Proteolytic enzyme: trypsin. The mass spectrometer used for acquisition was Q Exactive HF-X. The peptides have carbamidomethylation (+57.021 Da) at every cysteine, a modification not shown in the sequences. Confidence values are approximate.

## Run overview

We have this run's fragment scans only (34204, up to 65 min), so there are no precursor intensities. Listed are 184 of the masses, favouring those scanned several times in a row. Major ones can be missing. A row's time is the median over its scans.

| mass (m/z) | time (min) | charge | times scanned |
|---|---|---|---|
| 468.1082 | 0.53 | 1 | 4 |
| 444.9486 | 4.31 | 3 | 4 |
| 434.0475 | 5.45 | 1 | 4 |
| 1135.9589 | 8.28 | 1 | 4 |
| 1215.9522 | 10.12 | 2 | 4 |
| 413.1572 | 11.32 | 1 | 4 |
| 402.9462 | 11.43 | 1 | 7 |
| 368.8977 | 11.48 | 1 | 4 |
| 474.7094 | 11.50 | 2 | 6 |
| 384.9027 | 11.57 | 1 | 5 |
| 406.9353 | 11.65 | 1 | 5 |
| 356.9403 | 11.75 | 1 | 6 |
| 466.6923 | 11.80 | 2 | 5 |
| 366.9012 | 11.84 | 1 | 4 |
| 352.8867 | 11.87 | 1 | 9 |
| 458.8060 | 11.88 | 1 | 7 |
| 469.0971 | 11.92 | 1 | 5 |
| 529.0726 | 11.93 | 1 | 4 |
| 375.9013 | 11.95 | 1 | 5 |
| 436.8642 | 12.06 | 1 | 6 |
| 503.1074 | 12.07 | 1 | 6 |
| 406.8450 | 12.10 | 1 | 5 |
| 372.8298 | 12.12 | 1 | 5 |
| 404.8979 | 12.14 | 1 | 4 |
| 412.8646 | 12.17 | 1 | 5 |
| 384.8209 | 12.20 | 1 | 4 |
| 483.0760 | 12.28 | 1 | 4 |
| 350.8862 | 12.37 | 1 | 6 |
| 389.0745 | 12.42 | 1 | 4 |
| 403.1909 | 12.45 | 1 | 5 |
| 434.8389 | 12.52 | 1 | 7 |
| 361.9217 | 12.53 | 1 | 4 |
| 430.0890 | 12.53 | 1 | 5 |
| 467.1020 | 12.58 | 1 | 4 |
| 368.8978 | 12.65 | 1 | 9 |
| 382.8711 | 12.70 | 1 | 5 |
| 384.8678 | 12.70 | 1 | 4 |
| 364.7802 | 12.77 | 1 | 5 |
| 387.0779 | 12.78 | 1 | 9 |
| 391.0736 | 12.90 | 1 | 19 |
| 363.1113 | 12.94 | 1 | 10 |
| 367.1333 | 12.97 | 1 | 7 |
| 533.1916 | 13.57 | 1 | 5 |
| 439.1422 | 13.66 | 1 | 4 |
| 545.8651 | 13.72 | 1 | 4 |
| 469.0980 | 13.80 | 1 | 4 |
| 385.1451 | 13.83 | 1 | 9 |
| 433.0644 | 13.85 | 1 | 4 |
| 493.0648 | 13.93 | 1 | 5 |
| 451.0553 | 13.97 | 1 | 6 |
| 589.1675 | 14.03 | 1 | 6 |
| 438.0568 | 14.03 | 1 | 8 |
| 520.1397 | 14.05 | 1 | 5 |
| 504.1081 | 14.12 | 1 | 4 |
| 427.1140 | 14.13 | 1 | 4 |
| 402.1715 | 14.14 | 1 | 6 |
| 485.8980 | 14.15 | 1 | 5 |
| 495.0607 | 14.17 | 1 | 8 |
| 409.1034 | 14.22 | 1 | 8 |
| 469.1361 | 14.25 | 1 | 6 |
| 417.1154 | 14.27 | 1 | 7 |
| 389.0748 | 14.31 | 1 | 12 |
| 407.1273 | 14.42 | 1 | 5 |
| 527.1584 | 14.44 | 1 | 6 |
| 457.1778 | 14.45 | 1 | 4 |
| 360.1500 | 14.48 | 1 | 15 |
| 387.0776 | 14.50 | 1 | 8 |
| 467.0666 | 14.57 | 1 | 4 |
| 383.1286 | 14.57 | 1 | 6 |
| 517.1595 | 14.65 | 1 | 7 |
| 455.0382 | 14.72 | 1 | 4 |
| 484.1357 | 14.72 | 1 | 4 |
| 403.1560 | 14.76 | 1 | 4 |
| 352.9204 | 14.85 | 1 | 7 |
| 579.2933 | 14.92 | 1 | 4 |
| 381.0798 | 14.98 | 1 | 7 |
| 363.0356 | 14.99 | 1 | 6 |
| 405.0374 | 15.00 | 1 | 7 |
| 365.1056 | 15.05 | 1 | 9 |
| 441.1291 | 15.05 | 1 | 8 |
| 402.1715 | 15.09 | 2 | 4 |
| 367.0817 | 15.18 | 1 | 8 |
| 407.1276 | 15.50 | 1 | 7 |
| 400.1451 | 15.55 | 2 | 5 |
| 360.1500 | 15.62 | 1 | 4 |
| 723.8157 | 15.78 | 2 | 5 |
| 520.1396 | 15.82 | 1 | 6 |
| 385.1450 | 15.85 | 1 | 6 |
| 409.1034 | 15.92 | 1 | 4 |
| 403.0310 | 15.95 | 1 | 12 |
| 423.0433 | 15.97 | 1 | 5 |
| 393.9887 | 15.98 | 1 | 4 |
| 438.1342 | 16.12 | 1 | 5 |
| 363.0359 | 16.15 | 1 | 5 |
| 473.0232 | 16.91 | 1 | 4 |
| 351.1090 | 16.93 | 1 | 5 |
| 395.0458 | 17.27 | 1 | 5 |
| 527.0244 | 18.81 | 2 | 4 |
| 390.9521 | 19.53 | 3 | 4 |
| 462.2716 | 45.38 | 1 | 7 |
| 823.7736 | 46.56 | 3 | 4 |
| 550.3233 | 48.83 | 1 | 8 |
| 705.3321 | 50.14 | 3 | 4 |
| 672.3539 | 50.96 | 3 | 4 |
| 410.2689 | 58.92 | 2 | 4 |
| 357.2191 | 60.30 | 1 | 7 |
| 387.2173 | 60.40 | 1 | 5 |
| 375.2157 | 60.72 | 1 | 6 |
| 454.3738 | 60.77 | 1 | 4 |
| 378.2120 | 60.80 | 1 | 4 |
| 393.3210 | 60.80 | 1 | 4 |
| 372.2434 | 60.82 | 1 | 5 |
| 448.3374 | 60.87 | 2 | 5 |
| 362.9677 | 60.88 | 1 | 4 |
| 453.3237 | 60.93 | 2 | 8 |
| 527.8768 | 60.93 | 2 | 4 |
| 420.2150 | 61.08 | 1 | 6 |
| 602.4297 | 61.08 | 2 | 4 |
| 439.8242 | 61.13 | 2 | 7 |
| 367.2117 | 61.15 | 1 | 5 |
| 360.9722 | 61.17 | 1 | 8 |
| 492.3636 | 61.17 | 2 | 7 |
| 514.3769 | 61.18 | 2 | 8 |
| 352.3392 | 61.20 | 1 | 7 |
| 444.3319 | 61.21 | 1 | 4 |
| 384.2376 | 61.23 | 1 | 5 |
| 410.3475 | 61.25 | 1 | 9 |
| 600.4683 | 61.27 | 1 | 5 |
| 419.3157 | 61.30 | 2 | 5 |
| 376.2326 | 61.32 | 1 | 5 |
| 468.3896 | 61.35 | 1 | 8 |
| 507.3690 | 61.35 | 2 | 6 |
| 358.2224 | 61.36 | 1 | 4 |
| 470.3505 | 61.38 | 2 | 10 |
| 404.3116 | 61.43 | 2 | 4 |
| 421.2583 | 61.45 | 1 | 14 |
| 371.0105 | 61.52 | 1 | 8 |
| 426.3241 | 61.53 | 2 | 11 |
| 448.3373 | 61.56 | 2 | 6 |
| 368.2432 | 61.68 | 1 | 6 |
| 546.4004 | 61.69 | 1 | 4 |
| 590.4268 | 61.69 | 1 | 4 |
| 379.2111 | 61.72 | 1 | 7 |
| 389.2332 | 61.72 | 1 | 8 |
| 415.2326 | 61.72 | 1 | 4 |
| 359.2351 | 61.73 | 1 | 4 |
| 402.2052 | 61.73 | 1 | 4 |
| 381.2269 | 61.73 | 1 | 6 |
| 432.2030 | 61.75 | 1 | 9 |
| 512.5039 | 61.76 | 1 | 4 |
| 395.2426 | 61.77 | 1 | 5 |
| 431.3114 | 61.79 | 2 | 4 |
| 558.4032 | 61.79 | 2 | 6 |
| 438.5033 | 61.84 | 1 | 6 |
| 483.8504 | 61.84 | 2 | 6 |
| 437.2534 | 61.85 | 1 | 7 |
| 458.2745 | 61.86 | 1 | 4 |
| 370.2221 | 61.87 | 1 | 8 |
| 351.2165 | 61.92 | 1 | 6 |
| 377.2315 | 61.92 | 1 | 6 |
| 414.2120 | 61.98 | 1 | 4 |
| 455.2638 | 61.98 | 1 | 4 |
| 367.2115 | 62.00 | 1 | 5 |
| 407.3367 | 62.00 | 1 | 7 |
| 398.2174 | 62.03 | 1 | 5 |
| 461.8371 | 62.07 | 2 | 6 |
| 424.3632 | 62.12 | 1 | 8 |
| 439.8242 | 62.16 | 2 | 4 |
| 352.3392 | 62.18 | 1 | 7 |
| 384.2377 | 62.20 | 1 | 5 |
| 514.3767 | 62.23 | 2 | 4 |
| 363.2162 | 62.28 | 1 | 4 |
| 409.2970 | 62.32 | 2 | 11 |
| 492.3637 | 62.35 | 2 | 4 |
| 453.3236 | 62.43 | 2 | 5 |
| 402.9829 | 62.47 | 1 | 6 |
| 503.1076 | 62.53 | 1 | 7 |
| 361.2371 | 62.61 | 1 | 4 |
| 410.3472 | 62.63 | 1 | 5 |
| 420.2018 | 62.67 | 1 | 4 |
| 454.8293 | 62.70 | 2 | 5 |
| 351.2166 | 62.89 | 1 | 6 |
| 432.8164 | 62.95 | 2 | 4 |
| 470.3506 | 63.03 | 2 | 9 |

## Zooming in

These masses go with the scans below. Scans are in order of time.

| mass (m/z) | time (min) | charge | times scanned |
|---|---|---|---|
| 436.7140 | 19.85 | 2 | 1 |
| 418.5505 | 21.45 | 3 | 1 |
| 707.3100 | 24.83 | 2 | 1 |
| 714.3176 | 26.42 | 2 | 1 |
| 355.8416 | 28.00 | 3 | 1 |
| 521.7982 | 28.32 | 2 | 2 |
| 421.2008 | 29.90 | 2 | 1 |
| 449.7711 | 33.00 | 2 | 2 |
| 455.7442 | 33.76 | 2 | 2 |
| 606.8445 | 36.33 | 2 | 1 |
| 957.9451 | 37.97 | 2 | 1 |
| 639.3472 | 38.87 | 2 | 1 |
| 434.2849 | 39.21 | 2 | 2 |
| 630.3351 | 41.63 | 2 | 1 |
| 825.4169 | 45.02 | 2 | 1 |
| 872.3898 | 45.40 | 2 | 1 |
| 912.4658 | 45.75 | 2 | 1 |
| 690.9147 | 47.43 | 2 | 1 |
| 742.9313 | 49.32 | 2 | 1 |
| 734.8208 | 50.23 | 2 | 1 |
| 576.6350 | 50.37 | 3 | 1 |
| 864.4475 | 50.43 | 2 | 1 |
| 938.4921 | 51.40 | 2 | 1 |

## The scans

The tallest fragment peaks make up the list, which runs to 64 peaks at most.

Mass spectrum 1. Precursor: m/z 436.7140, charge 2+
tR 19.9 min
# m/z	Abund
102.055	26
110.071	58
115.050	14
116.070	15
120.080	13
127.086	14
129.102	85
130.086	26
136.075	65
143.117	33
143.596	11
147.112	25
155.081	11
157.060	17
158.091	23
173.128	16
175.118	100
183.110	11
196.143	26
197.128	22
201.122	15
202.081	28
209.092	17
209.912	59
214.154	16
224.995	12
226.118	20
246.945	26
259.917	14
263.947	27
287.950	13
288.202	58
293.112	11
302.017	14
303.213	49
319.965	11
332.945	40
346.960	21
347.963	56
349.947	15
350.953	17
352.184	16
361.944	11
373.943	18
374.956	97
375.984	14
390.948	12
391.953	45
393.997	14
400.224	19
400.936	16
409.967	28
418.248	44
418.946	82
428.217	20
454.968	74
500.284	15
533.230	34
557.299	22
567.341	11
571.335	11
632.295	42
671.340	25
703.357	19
Assigned peaks: 175.118 (y1), 288.202 (y2), 500.284 (y4), 557.299 (y5), 671.340 (y6), 202.081 (b2), 158.091 (y1-NH3)
Top candidate: SNNGPDLR
Probability: 0.80

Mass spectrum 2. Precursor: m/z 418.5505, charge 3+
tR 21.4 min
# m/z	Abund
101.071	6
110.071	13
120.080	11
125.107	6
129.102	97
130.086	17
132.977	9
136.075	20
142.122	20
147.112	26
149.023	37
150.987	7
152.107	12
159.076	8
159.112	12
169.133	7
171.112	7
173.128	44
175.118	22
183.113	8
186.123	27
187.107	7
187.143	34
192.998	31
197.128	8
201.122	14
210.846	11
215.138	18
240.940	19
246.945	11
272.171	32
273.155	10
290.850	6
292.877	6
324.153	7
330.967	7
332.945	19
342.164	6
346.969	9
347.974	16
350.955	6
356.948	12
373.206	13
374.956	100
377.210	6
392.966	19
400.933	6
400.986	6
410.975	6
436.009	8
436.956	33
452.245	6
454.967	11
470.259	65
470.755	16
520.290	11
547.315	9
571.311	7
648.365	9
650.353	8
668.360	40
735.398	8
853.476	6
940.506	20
Assigned peaks: -
Top candidate: no peptide assigned

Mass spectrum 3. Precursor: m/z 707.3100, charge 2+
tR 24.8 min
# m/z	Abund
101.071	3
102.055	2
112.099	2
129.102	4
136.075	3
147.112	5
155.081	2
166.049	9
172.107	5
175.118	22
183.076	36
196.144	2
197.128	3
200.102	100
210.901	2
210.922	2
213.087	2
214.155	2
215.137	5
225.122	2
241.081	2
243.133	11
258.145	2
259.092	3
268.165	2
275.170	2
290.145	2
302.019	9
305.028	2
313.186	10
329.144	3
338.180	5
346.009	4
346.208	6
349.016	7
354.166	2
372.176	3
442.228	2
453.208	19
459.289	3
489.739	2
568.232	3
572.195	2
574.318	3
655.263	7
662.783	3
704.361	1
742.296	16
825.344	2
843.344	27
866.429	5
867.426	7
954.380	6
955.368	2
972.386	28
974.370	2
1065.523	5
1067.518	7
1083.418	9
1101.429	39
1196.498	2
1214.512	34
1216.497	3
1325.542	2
Assigned peaks: 175.118 (y1), 290.145 (y2), 453.208 (y3), 568.232 (y4), 655.263 (y5), 742.296 (y6), 843.344 (y7), 972.386 (y8), 1101.429 (y9), 1214.512 (y10), 200.102 (b2), 313.186 (b3), 442.228 (b4), 954.380 (y8-H2O), 955.368 (y8-NH3), 1083.418 (y9-H2O), 1196.498 (y10-H2O), 1325.542 (y11-NH3), 662.783 (y11-H2O²⁺), 183.076 (b2-NH3), 172.107 (a2), 215.137 (IE-CO internal), 225.122 (IE-H2O internal), 241.081 (EE-H2O internal), 243.133 (IE internal), 259.092 (EE internal), 354.166 (IEE-H2O internal), 372.176 (IEE internal), 101.071 (immonium Q), 102.055 (immonium E), 136.075 (immonium Y)
Top candidate: AQIEETSSDYDR
Probability: 0.99

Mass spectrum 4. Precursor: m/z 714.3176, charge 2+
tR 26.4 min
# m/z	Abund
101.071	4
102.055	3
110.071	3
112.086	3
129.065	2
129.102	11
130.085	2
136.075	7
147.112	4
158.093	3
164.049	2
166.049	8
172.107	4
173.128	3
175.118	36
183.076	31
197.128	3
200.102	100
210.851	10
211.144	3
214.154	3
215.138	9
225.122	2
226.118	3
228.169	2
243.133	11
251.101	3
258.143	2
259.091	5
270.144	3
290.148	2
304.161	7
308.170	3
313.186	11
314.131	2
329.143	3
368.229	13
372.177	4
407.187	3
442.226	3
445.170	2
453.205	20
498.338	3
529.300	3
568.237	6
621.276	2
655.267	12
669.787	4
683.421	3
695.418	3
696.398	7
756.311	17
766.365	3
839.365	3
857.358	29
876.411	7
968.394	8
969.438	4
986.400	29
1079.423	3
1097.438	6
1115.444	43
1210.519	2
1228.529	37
Assigned peaks: -
Top candidate: not identified

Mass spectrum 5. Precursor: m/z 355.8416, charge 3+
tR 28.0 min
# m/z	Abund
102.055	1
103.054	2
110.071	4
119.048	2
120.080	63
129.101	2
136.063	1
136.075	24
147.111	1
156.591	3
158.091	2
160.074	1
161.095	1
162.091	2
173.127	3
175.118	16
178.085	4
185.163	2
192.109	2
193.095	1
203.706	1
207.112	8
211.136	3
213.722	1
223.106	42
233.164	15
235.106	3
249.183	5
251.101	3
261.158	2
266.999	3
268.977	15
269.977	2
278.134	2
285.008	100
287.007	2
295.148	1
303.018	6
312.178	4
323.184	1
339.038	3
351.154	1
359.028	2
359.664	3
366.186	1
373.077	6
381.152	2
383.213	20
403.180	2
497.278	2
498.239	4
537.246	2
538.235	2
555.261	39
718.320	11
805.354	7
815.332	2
Assigned peaks: 175.118 (y1), 312.178 (y2), 156.591 (y2²⁺), 383.213 (y3), 192.109 (y3²⁺), 498.239 (y4), 555.261 (y5), 278.134 (y5²⁺), 718.320 (y6), 359.664 (y6²⁺), 805.354 (y7), 403.180 (y7²⁺), 261.158 (b2), 158.091 (y1-NH3), 295.148 (y2-NH3), 366.186 (y3-NH3), 537.246 (y5-H2O), 538.235 (y5-NH3), 351.154 (y6-NH3²⁺), 233.164 (a2), 207.112 (FS-CO internal), 223.106 (SY-CO internal), 235.106 (FS internal), 251.101 (SY internal), 381.152 (GDAH internal), 110.071 (immonium H), 120.080 (immonium F), 136.075 (immonium Y)
Top candidate: LFSYGDAHR
Probability: 0.99

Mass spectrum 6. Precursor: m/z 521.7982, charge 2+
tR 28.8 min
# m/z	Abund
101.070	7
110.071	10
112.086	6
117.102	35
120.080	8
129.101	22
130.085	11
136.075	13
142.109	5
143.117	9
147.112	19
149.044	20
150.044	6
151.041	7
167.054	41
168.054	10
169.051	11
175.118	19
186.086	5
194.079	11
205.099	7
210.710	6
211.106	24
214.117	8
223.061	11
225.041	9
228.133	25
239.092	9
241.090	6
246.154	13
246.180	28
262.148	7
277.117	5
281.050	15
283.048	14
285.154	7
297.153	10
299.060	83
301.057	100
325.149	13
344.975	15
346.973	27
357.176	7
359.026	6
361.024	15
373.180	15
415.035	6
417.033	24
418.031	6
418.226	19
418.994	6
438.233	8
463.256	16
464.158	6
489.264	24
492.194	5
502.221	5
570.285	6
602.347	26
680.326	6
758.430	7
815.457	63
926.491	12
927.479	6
Assigned peaks: 147.112 (y1), 246.180 (y2), 418.226 (y4), 489.264 (y5), 602.347 (y6), 758.430 (y8), 815.457 (y9), 228.133 (b2), 285.154 (b3), 129.101 (y1-H2O), 130.085 (y1-NH3), 926.491 (y10-NH3), 463.256 (y10-H2O²⁺), 211.106 (b2-NH3), 325.149 (b4-NH3), 214.117 (GGV internal), 357.176 (LAGD internal), 101.070 (immonium Q)
Top candidate: VQGGVLAGDVK
Probability: 0.99

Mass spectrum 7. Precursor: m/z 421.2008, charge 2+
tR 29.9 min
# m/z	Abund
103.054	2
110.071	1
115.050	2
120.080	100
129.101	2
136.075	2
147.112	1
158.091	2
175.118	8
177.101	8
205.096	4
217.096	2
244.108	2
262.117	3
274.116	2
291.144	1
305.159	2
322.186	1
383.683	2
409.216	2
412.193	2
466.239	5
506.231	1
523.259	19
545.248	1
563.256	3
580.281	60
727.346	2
Assigned peaks: 175.118 (y1), 409.216 (y3), 466.239 (y4), 523.259 (y5), 580.281 (y6), 262.117 (b2), 158.091 (y1-NH3), 506.231 (y5-NH3), 563.256 (y6-NH3), 244.108 (b2-H2O), 291.144 (a3), 412.193 (precursor-H2O²⁺), 115.050 (GG internal), 120.080 (immonium F), 136.075 (immonium Y)
Top candidate: FNGGGYAR
Probability: 0.98

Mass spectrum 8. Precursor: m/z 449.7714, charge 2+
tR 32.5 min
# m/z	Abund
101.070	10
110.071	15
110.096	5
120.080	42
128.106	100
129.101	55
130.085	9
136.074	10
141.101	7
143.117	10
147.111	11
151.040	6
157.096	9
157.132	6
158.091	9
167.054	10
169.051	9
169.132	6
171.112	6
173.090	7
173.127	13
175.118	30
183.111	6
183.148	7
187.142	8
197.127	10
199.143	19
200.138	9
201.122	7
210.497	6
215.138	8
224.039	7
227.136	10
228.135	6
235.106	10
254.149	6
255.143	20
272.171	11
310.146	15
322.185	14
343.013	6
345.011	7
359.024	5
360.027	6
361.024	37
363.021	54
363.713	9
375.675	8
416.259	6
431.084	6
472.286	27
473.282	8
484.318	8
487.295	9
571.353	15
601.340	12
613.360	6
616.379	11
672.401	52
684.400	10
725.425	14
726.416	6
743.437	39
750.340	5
Assigned peaks: 175.118 (y1), 272.171 (y2), 484.318 (y4), 613.360 (y5), 684.400 (y6), 215.138 (b2), 158.091 (y1-NH3), 255.143 (y2-NH3), 197.127 (b2-H2O), 187.142 (a2)
Top candidate: LTAEVLPR
Probability: 0.80

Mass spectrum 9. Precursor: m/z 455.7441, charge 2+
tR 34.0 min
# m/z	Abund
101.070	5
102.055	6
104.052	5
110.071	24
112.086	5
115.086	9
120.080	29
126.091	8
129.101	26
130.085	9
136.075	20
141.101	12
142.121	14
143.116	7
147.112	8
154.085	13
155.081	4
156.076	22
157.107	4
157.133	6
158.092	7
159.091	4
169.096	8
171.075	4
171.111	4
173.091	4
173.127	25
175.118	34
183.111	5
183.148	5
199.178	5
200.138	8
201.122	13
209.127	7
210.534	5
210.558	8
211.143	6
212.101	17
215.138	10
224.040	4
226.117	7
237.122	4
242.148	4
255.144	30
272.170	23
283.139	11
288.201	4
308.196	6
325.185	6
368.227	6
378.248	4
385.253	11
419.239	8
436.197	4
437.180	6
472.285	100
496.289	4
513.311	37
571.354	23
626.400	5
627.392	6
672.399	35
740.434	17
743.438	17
Assigned peaks: -
Top candidate: not identified

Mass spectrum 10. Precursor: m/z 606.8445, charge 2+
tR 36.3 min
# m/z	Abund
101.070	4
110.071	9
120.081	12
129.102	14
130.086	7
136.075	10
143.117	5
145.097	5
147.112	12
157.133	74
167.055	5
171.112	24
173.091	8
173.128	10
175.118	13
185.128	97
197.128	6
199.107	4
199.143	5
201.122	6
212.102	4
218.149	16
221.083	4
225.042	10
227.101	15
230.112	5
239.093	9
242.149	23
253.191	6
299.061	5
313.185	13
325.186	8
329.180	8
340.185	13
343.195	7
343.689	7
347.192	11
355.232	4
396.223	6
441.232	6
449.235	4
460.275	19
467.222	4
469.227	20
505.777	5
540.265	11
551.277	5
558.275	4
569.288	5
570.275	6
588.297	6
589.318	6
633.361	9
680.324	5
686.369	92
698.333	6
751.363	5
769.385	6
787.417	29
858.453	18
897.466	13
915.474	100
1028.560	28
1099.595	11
Assigned peaks: 147.112 (y1), 218.149 (y2), 347.192 (y3), 460.275 (y4), 589.318 (y5), 686.369 (y6), 343.689 (y6²⁺), 787.417 (y7), 858.453 (y8), 915.474 (y9), 1028.560 (y10), 1099.595 (y11), 185.128 (b2), 355.232 (b4), 129.102 (y1-H2O), 130.086 (y1-NH3), 201.122 (y2-NH3), 329.180 (y3-H2O), 897.466 (y9-H2O), 449.235 (y9-H2O²⁺), 505.777 (y10-H2O²⁺), 157.133 (a2), 143.117 (IG-CO internal), 145.097 (AT-CO internal), 171.112 (IG internal), 173.091 (AT internal), 199.107 (TP internal), 212.102 (GAT-H2O internal), 227.101 (PE internal), 230.112 (GAT internal), 242.149 (AIG internal), 313.185 (AIGA internal), 340.185 (PEL internal), 343.195 (IGAT internal), 441.232 (TPEL internal), 469.227 (PELE internal), 540.265 (PELEA internal)
Top candidate: IAIGATPELEAK
Probability: 0.99

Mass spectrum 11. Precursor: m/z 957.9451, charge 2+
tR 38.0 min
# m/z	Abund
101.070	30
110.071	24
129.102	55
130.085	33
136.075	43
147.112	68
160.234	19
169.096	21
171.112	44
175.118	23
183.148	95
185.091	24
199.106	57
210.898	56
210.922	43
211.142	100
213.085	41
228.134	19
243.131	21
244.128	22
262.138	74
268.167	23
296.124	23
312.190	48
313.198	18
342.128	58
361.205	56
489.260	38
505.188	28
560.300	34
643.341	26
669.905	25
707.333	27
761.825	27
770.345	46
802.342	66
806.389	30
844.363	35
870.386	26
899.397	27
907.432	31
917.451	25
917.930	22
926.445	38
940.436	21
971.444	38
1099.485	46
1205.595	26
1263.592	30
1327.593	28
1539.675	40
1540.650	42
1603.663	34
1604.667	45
Assigned peaks: 147.112 (y1), 262.138 (y2), 361.205 (y3), 489.260 (y4), 560.300 (y5), 707.333 (y6), 870.386 (y7), 971.444 (y8), 1099.485 (y9), 1603.663 (y13), 802.342 (y13²⁺), 211.142 (b2), 312.190 (b3), 129.102 (y1-H2O), 130.085 (y1-NH3), 244.128 (y2-H2O), 1539.675 (y13-CH4SO), 770.345 (y13-CH4SO²⁺), 844.363 (y14-NH3²⁺), 183.148 (a2), 171.112 (PT-CO internal), 185.091 (PD-CO internal), 199.106 (PT internal), 213.085 (PD internal), 228.134 (QV internal), 342.128 (PDE internal), 505.188 (PDEY internal), 101.070 (immonium Q), 136.075 (immonium Y), 1604.667 (y13 M+1)
Top candidate: LPTPDEYQTYM(+15.99)AQVDK
Probability: 0.99

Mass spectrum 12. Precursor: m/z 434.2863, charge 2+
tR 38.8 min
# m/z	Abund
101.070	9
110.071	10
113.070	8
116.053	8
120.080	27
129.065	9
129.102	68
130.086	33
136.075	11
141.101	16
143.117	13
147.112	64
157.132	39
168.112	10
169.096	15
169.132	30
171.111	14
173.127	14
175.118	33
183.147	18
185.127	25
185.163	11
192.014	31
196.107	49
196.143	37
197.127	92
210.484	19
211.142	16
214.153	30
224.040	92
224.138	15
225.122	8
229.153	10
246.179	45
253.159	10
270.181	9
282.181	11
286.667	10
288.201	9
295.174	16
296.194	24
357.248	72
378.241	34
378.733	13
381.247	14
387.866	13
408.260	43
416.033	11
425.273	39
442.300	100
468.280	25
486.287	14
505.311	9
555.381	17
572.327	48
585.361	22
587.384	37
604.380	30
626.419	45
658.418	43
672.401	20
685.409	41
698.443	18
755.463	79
Assigned peaks: 147.112 (y1), 246.179 (y2), 442.300 (y4), 555.381 (y5), 626.419 (y6), 129.102 (y1-H2O), 130.086 (y1-NH3), 229.153 (y2-NH3), 425.273 (y4-NH3), 224.138 (b2-H2O), 225.122 (b2-NH3), 295.174 (b3-H2O), 408.260 (b4-H2O), 505.311 (b5-H2O), 604.380 (b6-H2O), 101.070 (a1), 214.153 (a2), 282.181 (ALP internal), 296.194 (PVV internal), 381.247 (ALPV internal)
Top candidate: QLALPVVK
Probability: 0.99

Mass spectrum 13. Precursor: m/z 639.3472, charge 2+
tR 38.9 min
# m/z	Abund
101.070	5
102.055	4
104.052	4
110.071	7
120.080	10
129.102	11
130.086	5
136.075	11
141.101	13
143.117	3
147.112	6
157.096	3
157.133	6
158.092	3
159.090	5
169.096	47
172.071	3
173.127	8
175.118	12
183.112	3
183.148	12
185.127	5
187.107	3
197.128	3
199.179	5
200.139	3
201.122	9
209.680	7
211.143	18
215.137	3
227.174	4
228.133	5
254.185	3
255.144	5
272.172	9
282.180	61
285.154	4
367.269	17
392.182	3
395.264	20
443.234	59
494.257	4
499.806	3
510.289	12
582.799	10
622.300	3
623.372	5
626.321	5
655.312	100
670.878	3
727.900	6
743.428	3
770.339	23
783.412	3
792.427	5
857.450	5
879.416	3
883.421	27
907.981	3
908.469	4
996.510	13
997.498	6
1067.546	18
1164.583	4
Assigned peaks: 175.118 (y1), 443.234 (y5), 655.312 (y7), 770.339 (y8), 883.421 (y9), 996.510 (y10), 1067.546 (y11), 1164.583 (y12), 582.799 (y12²⁺), 211.143 (b2), 282.180 (b3), 395.264 (b4), 623.372 (b6), 158.092 (y1-NH3), 183.148 (a2), 254.185 (a3), 367.269 (a4), 141.101 (PA-CO internal), 157.133 (AI-CO internal), 169.096 (PA internal), 185.127 (AI internal), 199.179 (II-CO internal), 227.174 (II internal), 510.289 (PAIID internal)
Top candidate: IPAIIDPDGPGGR
Probability: 0.99

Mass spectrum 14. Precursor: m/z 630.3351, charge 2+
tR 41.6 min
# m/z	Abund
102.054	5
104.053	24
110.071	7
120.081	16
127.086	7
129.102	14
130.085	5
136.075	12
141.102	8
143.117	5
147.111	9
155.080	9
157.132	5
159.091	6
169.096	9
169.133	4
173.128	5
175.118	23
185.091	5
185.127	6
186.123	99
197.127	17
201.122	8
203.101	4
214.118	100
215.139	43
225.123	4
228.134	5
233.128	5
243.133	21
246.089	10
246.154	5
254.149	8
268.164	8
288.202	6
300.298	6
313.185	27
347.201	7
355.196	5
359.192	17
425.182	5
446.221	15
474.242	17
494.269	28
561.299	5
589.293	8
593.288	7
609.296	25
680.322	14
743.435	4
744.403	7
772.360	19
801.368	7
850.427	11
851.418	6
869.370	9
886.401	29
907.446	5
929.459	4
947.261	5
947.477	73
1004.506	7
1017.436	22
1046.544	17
Assigned peaks: 147.111 (y1), 359.192 (y3), 446.221 (y4), 593.288 (y5), 680.322 (y6), 850.427 (y8), 947.477 (y9), 474.242 (y9²⁺), 1046.544 (y10), 214.118 (b2), 313.185 (b3), 129.102 (y1-H2O), 130.085 (y1-NH3), 929.459 (y9-H2O), 186.123 (a2), 127.086 (PG-CO internal), 155.080 (PG internal), 169.133 (VP-CO internal), 173.128 (IS-CO internal), 185.091 (SP internal), 197.127 (VP internal), 201.122 (IS internal), 254.149 (VPG internal), 268.164 (PGI internal), 355.196 (PGIS internal), 589.293 (PGISFS internal), 120.081 (immonium F)
Top candidate: NVVPGISFSPDK
Probability: 0.99

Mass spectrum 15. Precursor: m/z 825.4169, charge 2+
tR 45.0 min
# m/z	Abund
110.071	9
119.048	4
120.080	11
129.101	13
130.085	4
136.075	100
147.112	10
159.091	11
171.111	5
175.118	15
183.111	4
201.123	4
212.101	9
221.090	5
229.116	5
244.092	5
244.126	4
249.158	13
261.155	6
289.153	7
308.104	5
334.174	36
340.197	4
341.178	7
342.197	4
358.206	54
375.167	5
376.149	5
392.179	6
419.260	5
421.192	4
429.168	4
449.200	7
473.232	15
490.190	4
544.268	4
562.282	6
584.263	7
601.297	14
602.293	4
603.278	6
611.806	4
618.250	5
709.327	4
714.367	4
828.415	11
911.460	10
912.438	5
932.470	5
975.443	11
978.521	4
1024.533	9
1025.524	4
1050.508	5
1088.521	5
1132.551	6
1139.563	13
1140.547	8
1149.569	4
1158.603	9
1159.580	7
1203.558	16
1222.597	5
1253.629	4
Assigned peaks: 147.112 (y1), 261.155 (y2), 358.206 (y3), 473.232 (y4), 601.297 (y5), 714.367 (y6), 828.415 (y7), 975.443 (y8), 1088.521 (y9), 1203.558 (y10), 171.111 (b2), 334.174 (b3), 562.282 (b5), 129.101 (y1-H2O), 130.085 (y1-NH3), 244.126 (y2-NH3), 340.197 (y3-H2O), 341.178 (y3-NH3), 584.263 (y5-NH3), 1024.533 (y9-CH4SO), 1139.563 (y10-CH4SO), 544.268 (b5-H2O), 1159.580 (b10-H2O), 201.123 (ID-CO internal), 212.101 (PN internal), 221.090 (GY internal), 229.116 (ID internal), 244.092 (QD internal), 342.197 (IDL internal), 375.167 (LM(+15.99)N internal), 376.149 (DLM(+15.99) internal), 392.179 (YID internal), 449.200 (GYID internal), 490.190 (DLM(+15.99)N internal), 136.075 (immonium Y)
Top candidate: LGYIDLM(+15.99)NIQDPNK
Probability: 0.99

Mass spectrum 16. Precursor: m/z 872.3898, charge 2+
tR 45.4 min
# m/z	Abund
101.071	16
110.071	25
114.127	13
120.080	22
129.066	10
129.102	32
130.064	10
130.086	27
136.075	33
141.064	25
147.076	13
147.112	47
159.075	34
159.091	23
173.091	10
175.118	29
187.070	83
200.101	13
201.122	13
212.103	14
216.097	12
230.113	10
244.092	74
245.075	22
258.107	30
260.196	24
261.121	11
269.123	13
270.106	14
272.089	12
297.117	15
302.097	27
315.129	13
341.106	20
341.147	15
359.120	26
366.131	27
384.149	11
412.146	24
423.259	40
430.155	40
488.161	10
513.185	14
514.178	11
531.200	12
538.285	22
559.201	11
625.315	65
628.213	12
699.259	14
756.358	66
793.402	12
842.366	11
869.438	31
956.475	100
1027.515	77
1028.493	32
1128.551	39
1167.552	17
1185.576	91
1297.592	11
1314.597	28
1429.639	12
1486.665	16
Assigned peaks: 147.112 (y1), 260.196 (y2), 423.259 (y3), 538.285 (y4), 625.315 (y5), 756.358 (y6), 869.438 (y7), 956.475 (y8), 1027.515 (y9), 1128.551 (y10), 1185.576 (y11), 1429.639 (y13), 1486.665 (y14), 187.070 (b2), 258.107 (b3), 315.129 (b4), 430.155 (b5), 559.201 (b6), 129.102 (y1-H2O), 130.086 (y1-NH3), 1167.552 (y11-H2O), 1297.592 (y12-NH3), 297.117 (b4-H2O), 412.146 (b5-H2O), 699.259 (b8-H2O), 159.075 (a2), 230.113 (a3), 531.200 (a6), 101.071 (AG-CO internal), 129.066 (AG internal), 173.091 (TA internal), 201.122 (SL internal), 244.092 (DAG internal), 245.075 (DE internal), 302.097 (GDE internal), 359.120 (DAGD internal), 366.131 (SDY internal), 136.075 (immonium Y)
Top candidate: ADAGDEGTASLMSDYIK
Probability: 0.99

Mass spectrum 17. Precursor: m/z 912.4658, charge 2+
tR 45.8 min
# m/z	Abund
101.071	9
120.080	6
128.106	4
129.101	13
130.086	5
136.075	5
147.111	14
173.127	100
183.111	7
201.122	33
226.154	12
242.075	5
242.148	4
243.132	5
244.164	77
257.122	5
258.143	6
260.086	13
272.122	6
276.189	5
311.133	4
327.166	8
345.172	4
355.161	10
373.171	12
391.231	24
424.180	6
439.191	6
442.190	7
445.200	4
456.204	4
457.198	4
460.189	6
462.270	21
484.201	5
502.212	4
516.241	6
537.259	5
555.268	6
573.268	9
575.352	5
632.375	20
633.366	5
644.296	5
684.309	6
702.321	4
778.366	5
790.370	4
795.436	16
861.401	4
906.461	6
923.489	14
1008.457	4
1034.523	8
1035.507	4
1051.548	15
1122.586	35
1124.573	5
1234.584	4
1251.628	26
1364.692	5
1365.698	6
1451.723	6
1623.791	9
Assigned peaks: 147.111 (y1), 244.164 (y2), 391.231 (y3), 462.270 (y4), 575.352 (y5), 632.375 (y6), 795.436 (y7), 923.489 (y8), 1051.548 (y9), 1122.586 (y10), 1251.628 (y11), 1623.791 (y15), 201.122 (b2), 258.143 (b3), 373.171 (b4), 702.321 (b7), 129.101 (y1-H2O), 130.086 (y1-NH3), 226.154 (y2-H2O), 906.461 (y8-NH3), 1034.523 (y9-NH3), 183.111 (b2-H2O), 355.161 (b4-H2O), 442.190 (b5-H2O), 555.268 (b6-H2O), 684.309 (b7-H2O), 173.127 (a2), 345.172 (a4), 242.075 (GDS-H2O internal), 242.148 (GIA internal), 243.132 (LE internal), 257.122 (QQ internal), 260.086 (GDS internal), 272.122 (VGD internal), 457.198 (EAQQ internal), 101.071 (immonium Q), 120.080 (immonium F), 136.075 (immonium Y)
Top candidate: TVGDSLEAQQYGIAFPK
Probability: 0.99

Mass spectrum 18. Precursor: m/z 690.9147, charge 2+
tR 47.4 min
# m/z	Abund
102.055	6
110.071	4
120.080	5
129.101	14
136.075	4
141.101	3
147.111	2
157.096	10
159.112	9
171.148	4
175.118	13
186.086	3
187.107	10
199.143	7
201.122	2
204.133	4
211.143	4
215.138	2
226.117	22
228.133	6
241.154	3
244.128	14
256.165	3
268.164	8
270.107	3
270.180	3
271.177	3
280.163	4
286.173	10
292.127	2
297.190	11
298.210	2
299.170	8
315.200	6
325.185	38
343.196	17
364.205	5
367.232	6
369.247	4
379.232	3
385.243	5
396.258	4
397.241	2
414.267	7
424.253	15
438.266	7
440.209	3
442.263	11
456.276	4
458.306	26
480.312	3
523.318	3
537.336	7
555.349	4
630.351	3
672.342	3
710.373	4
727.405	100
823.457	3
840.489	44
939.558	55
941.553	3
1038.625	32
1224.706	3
Assigned peaks: 175.118 (y1), 458.306 (y4), 630.351 (y6), 727.405 (y7), 364.205 (y7²⁺), 840.489 (y8), 939.558 (y9), 1038.625 (y10), 157.096 (b2), 244.128 (b3), 343.196 (b4), 442.263 (b5), 271.177 (y2-NH3), 710.373 (y7-NH3), 823.457 (y8-NH3), 226.117 (b3-H2O), 325.185 (b4-H2O), 424.253 (b5-H2O), 523.318 (b6-H2O), 129.101 (a2), 315.200 (a4), 414.267 (a5), 159.112 (VS-CO internal), 171.148 (VV-CO internal), 187.107 (VS internal), 199.143 (VV internal), 211.143 (LP internal), 268.164 (LPG internal), 270.107 (PGD internal), 286.173 (VSV internal), 298.210 (VVV internal), 367.232 (VLPG internal), 385.243 (VSVV internal), 440.209 (PGDVA internal)
Top candidate: GVSVVVLPGDVALR
Probability: 0.99

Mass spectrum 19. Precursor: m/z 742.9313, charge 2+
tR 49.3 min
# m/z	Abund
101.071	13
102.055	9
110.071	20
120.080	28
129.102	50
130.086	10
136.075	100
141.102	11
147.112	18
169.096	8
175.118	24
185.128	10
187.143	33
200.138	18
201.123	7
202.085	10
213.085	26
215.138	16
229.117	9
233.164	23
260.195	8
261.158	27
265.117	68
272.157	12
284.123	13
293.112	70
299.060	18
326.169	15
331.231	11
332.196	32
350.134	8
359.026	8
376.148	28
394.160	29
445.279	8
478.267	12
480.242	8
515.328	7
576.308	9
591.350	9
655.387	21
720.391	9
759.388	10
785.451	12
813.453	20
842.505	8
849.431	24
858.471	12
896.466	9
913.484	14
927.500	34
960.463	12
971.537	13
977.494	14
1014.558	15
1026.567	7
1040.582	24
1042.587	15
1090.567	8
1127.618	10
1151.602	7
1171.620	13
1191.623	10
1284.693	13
Assigned peaks: 175.118 (y1), 655.387 (y6), 813.453 (y8), 927.500 (y9), 1040.582 (y10), 261.158 (b2), 332.196 (b3), 445.279 (b4), 233.164 (a2), 120.080 (immonium F)
Top candidate: FLALLNGTPNGVIR
Probability: 0.99

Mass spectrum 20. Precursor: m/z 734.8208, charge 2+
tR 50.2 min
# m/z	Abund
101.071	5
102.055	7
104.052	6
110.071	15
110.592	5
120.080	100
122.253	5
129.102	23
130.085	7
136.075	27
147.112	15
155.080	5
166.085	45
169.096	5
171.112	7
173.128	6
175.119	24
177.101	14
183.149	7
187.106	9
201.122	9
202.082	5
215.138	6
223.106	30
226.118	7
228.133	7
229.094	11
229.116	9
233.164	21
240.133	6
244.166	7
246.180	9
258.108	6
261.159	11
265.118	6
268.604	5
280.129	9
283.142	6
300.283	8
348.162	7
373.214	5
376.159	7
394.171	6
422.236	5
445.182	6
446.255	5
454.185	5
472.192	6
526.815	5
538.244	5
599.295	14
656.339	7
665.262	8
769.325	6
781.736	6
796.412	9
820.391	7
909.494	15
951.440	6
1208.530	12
Assigned peaks: -
Top candidate: no reliable match

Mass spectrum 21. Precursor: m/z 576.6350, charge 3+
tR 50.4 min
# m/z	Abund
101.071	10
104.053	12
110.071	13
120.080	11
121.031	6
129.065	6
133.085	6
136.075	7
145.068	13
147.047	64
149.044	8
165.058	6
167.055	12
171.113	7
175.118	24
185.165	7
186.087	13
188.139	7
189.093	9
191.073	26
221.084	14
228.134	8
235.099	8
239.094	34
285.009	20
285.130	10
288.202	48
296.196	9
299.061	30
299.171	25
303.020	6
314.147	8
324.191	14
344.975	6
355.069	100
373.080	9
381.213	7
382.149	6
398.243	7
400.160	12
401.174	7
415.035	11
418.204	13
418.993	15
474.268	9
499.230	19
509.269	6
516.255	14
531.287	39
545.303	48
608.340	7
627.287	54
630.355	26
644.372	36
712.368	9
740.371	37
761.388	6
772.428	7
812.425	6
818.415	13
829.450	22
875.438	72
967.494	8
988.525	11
Assigned peaks: -
Top candidate: unknown

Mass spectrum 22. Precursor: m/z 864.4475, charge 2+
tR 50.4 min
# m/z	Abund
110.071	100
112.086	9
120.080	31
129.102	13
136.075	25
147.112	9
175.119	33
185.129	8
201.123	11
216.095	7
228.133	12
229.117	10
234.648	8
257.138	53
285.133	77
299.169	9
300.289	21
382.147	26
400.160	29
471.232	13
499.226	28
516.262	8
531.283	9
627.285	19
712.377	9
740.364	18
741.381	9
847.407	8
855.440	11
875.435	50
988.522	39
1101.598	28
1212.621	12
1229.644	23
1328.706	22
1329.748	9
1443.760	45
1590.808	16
Assigned peaks: -
Top candidate: no peptide assigned

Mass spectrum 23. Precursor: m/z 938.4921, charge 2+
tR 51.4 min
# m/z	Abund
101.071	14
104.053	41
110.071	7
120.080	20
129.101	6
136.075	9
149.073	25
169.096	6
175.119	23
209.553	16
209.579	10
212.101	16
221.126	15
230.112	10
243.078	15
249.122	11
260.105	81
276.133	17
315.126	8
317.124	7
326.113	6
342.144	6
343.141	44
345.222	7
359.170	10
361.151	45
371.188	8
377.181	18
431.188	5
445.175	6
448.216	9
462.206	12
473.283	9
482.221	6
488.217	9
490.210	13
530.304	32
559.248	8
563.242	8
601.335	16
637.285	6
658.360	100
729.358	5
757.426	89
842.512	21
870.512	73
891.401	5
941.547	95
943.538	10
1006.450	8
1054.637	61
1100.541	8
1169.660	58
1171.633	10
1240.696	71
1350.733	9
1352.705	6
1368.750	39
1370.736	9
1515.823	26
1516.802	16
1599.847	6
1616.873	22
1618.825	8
Assigned peaks: 175.119 (y1), 345.222 (y3), 473.283 (y5), 530.304 (y6), 601.335 (y7), 658.360 (y8), 1368.750 (y15), 1515.823 (y16), 1616.873 (y17), 260.105 (b2), 361.151 (b3), 1350.733 (y15-H2O), 1599.847 (y17-NH3), 243.078 (b2-NH3), 343.141 (b3-H2O), 490.210 (b4-H2O), 359.170 (QTF-H2O internal), 371.188 (ADLA internal), 377.181 (QTF internal), 101.071 (immonium Q), 104.053 (immonium M), 120.080 (immonium F)
Top candidate: MQTFNADLAIIGAGGAGLR
Probability: 0.99

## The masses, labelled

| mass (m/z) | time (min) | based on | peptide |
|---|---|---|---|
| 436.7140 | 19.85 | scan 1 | SNNGPDLR (uncertain) |
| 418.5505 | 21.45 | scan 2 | not assigned |
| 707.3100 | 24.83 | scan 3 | AQIEETSSDYDR |
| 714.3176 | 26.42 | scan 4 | not assigned |
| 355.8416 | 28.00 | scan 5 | LFSYGDAHR |
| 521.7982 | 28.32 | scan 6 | VQGGVLAGDVK |
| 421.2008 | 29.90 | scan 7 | FNGGGYAR |
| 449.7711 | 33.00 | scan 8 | LTAEVLPR (uncertain) |
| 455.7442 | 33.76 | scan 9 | not assigned |
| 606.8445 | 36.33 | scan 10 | IAIGATPELEAK |
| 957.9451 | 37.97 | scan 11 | LPTPDEYQTYM(+15.99)AQVDK |
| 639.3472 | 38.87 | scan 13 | IPAIIDPDGPGGR |
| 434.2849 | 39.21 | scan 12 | QLALPVVK |
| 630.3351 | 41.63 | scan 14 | NVVPGISFSPDK |
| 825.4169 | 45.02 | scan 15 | LGYIDLM(+15.99)NIQDPNK |
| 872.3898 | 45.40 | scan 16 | ADAGDEGTASLMSDYIK |
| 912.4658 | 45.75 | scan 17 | TVGDSLEAQQYGIAFPK |
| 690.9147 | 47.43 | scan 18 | GVSVVVLPGDVALR |
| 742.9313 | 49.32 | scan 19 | FLALLNGTPNGVIR |
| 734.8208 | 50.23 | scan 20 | not assigned |
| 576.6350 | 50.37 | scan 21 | not assigned |
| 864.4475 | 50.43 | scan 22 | not assigned |
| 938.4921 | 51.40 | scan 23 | MQTFNADLAIIGAGGAGLR |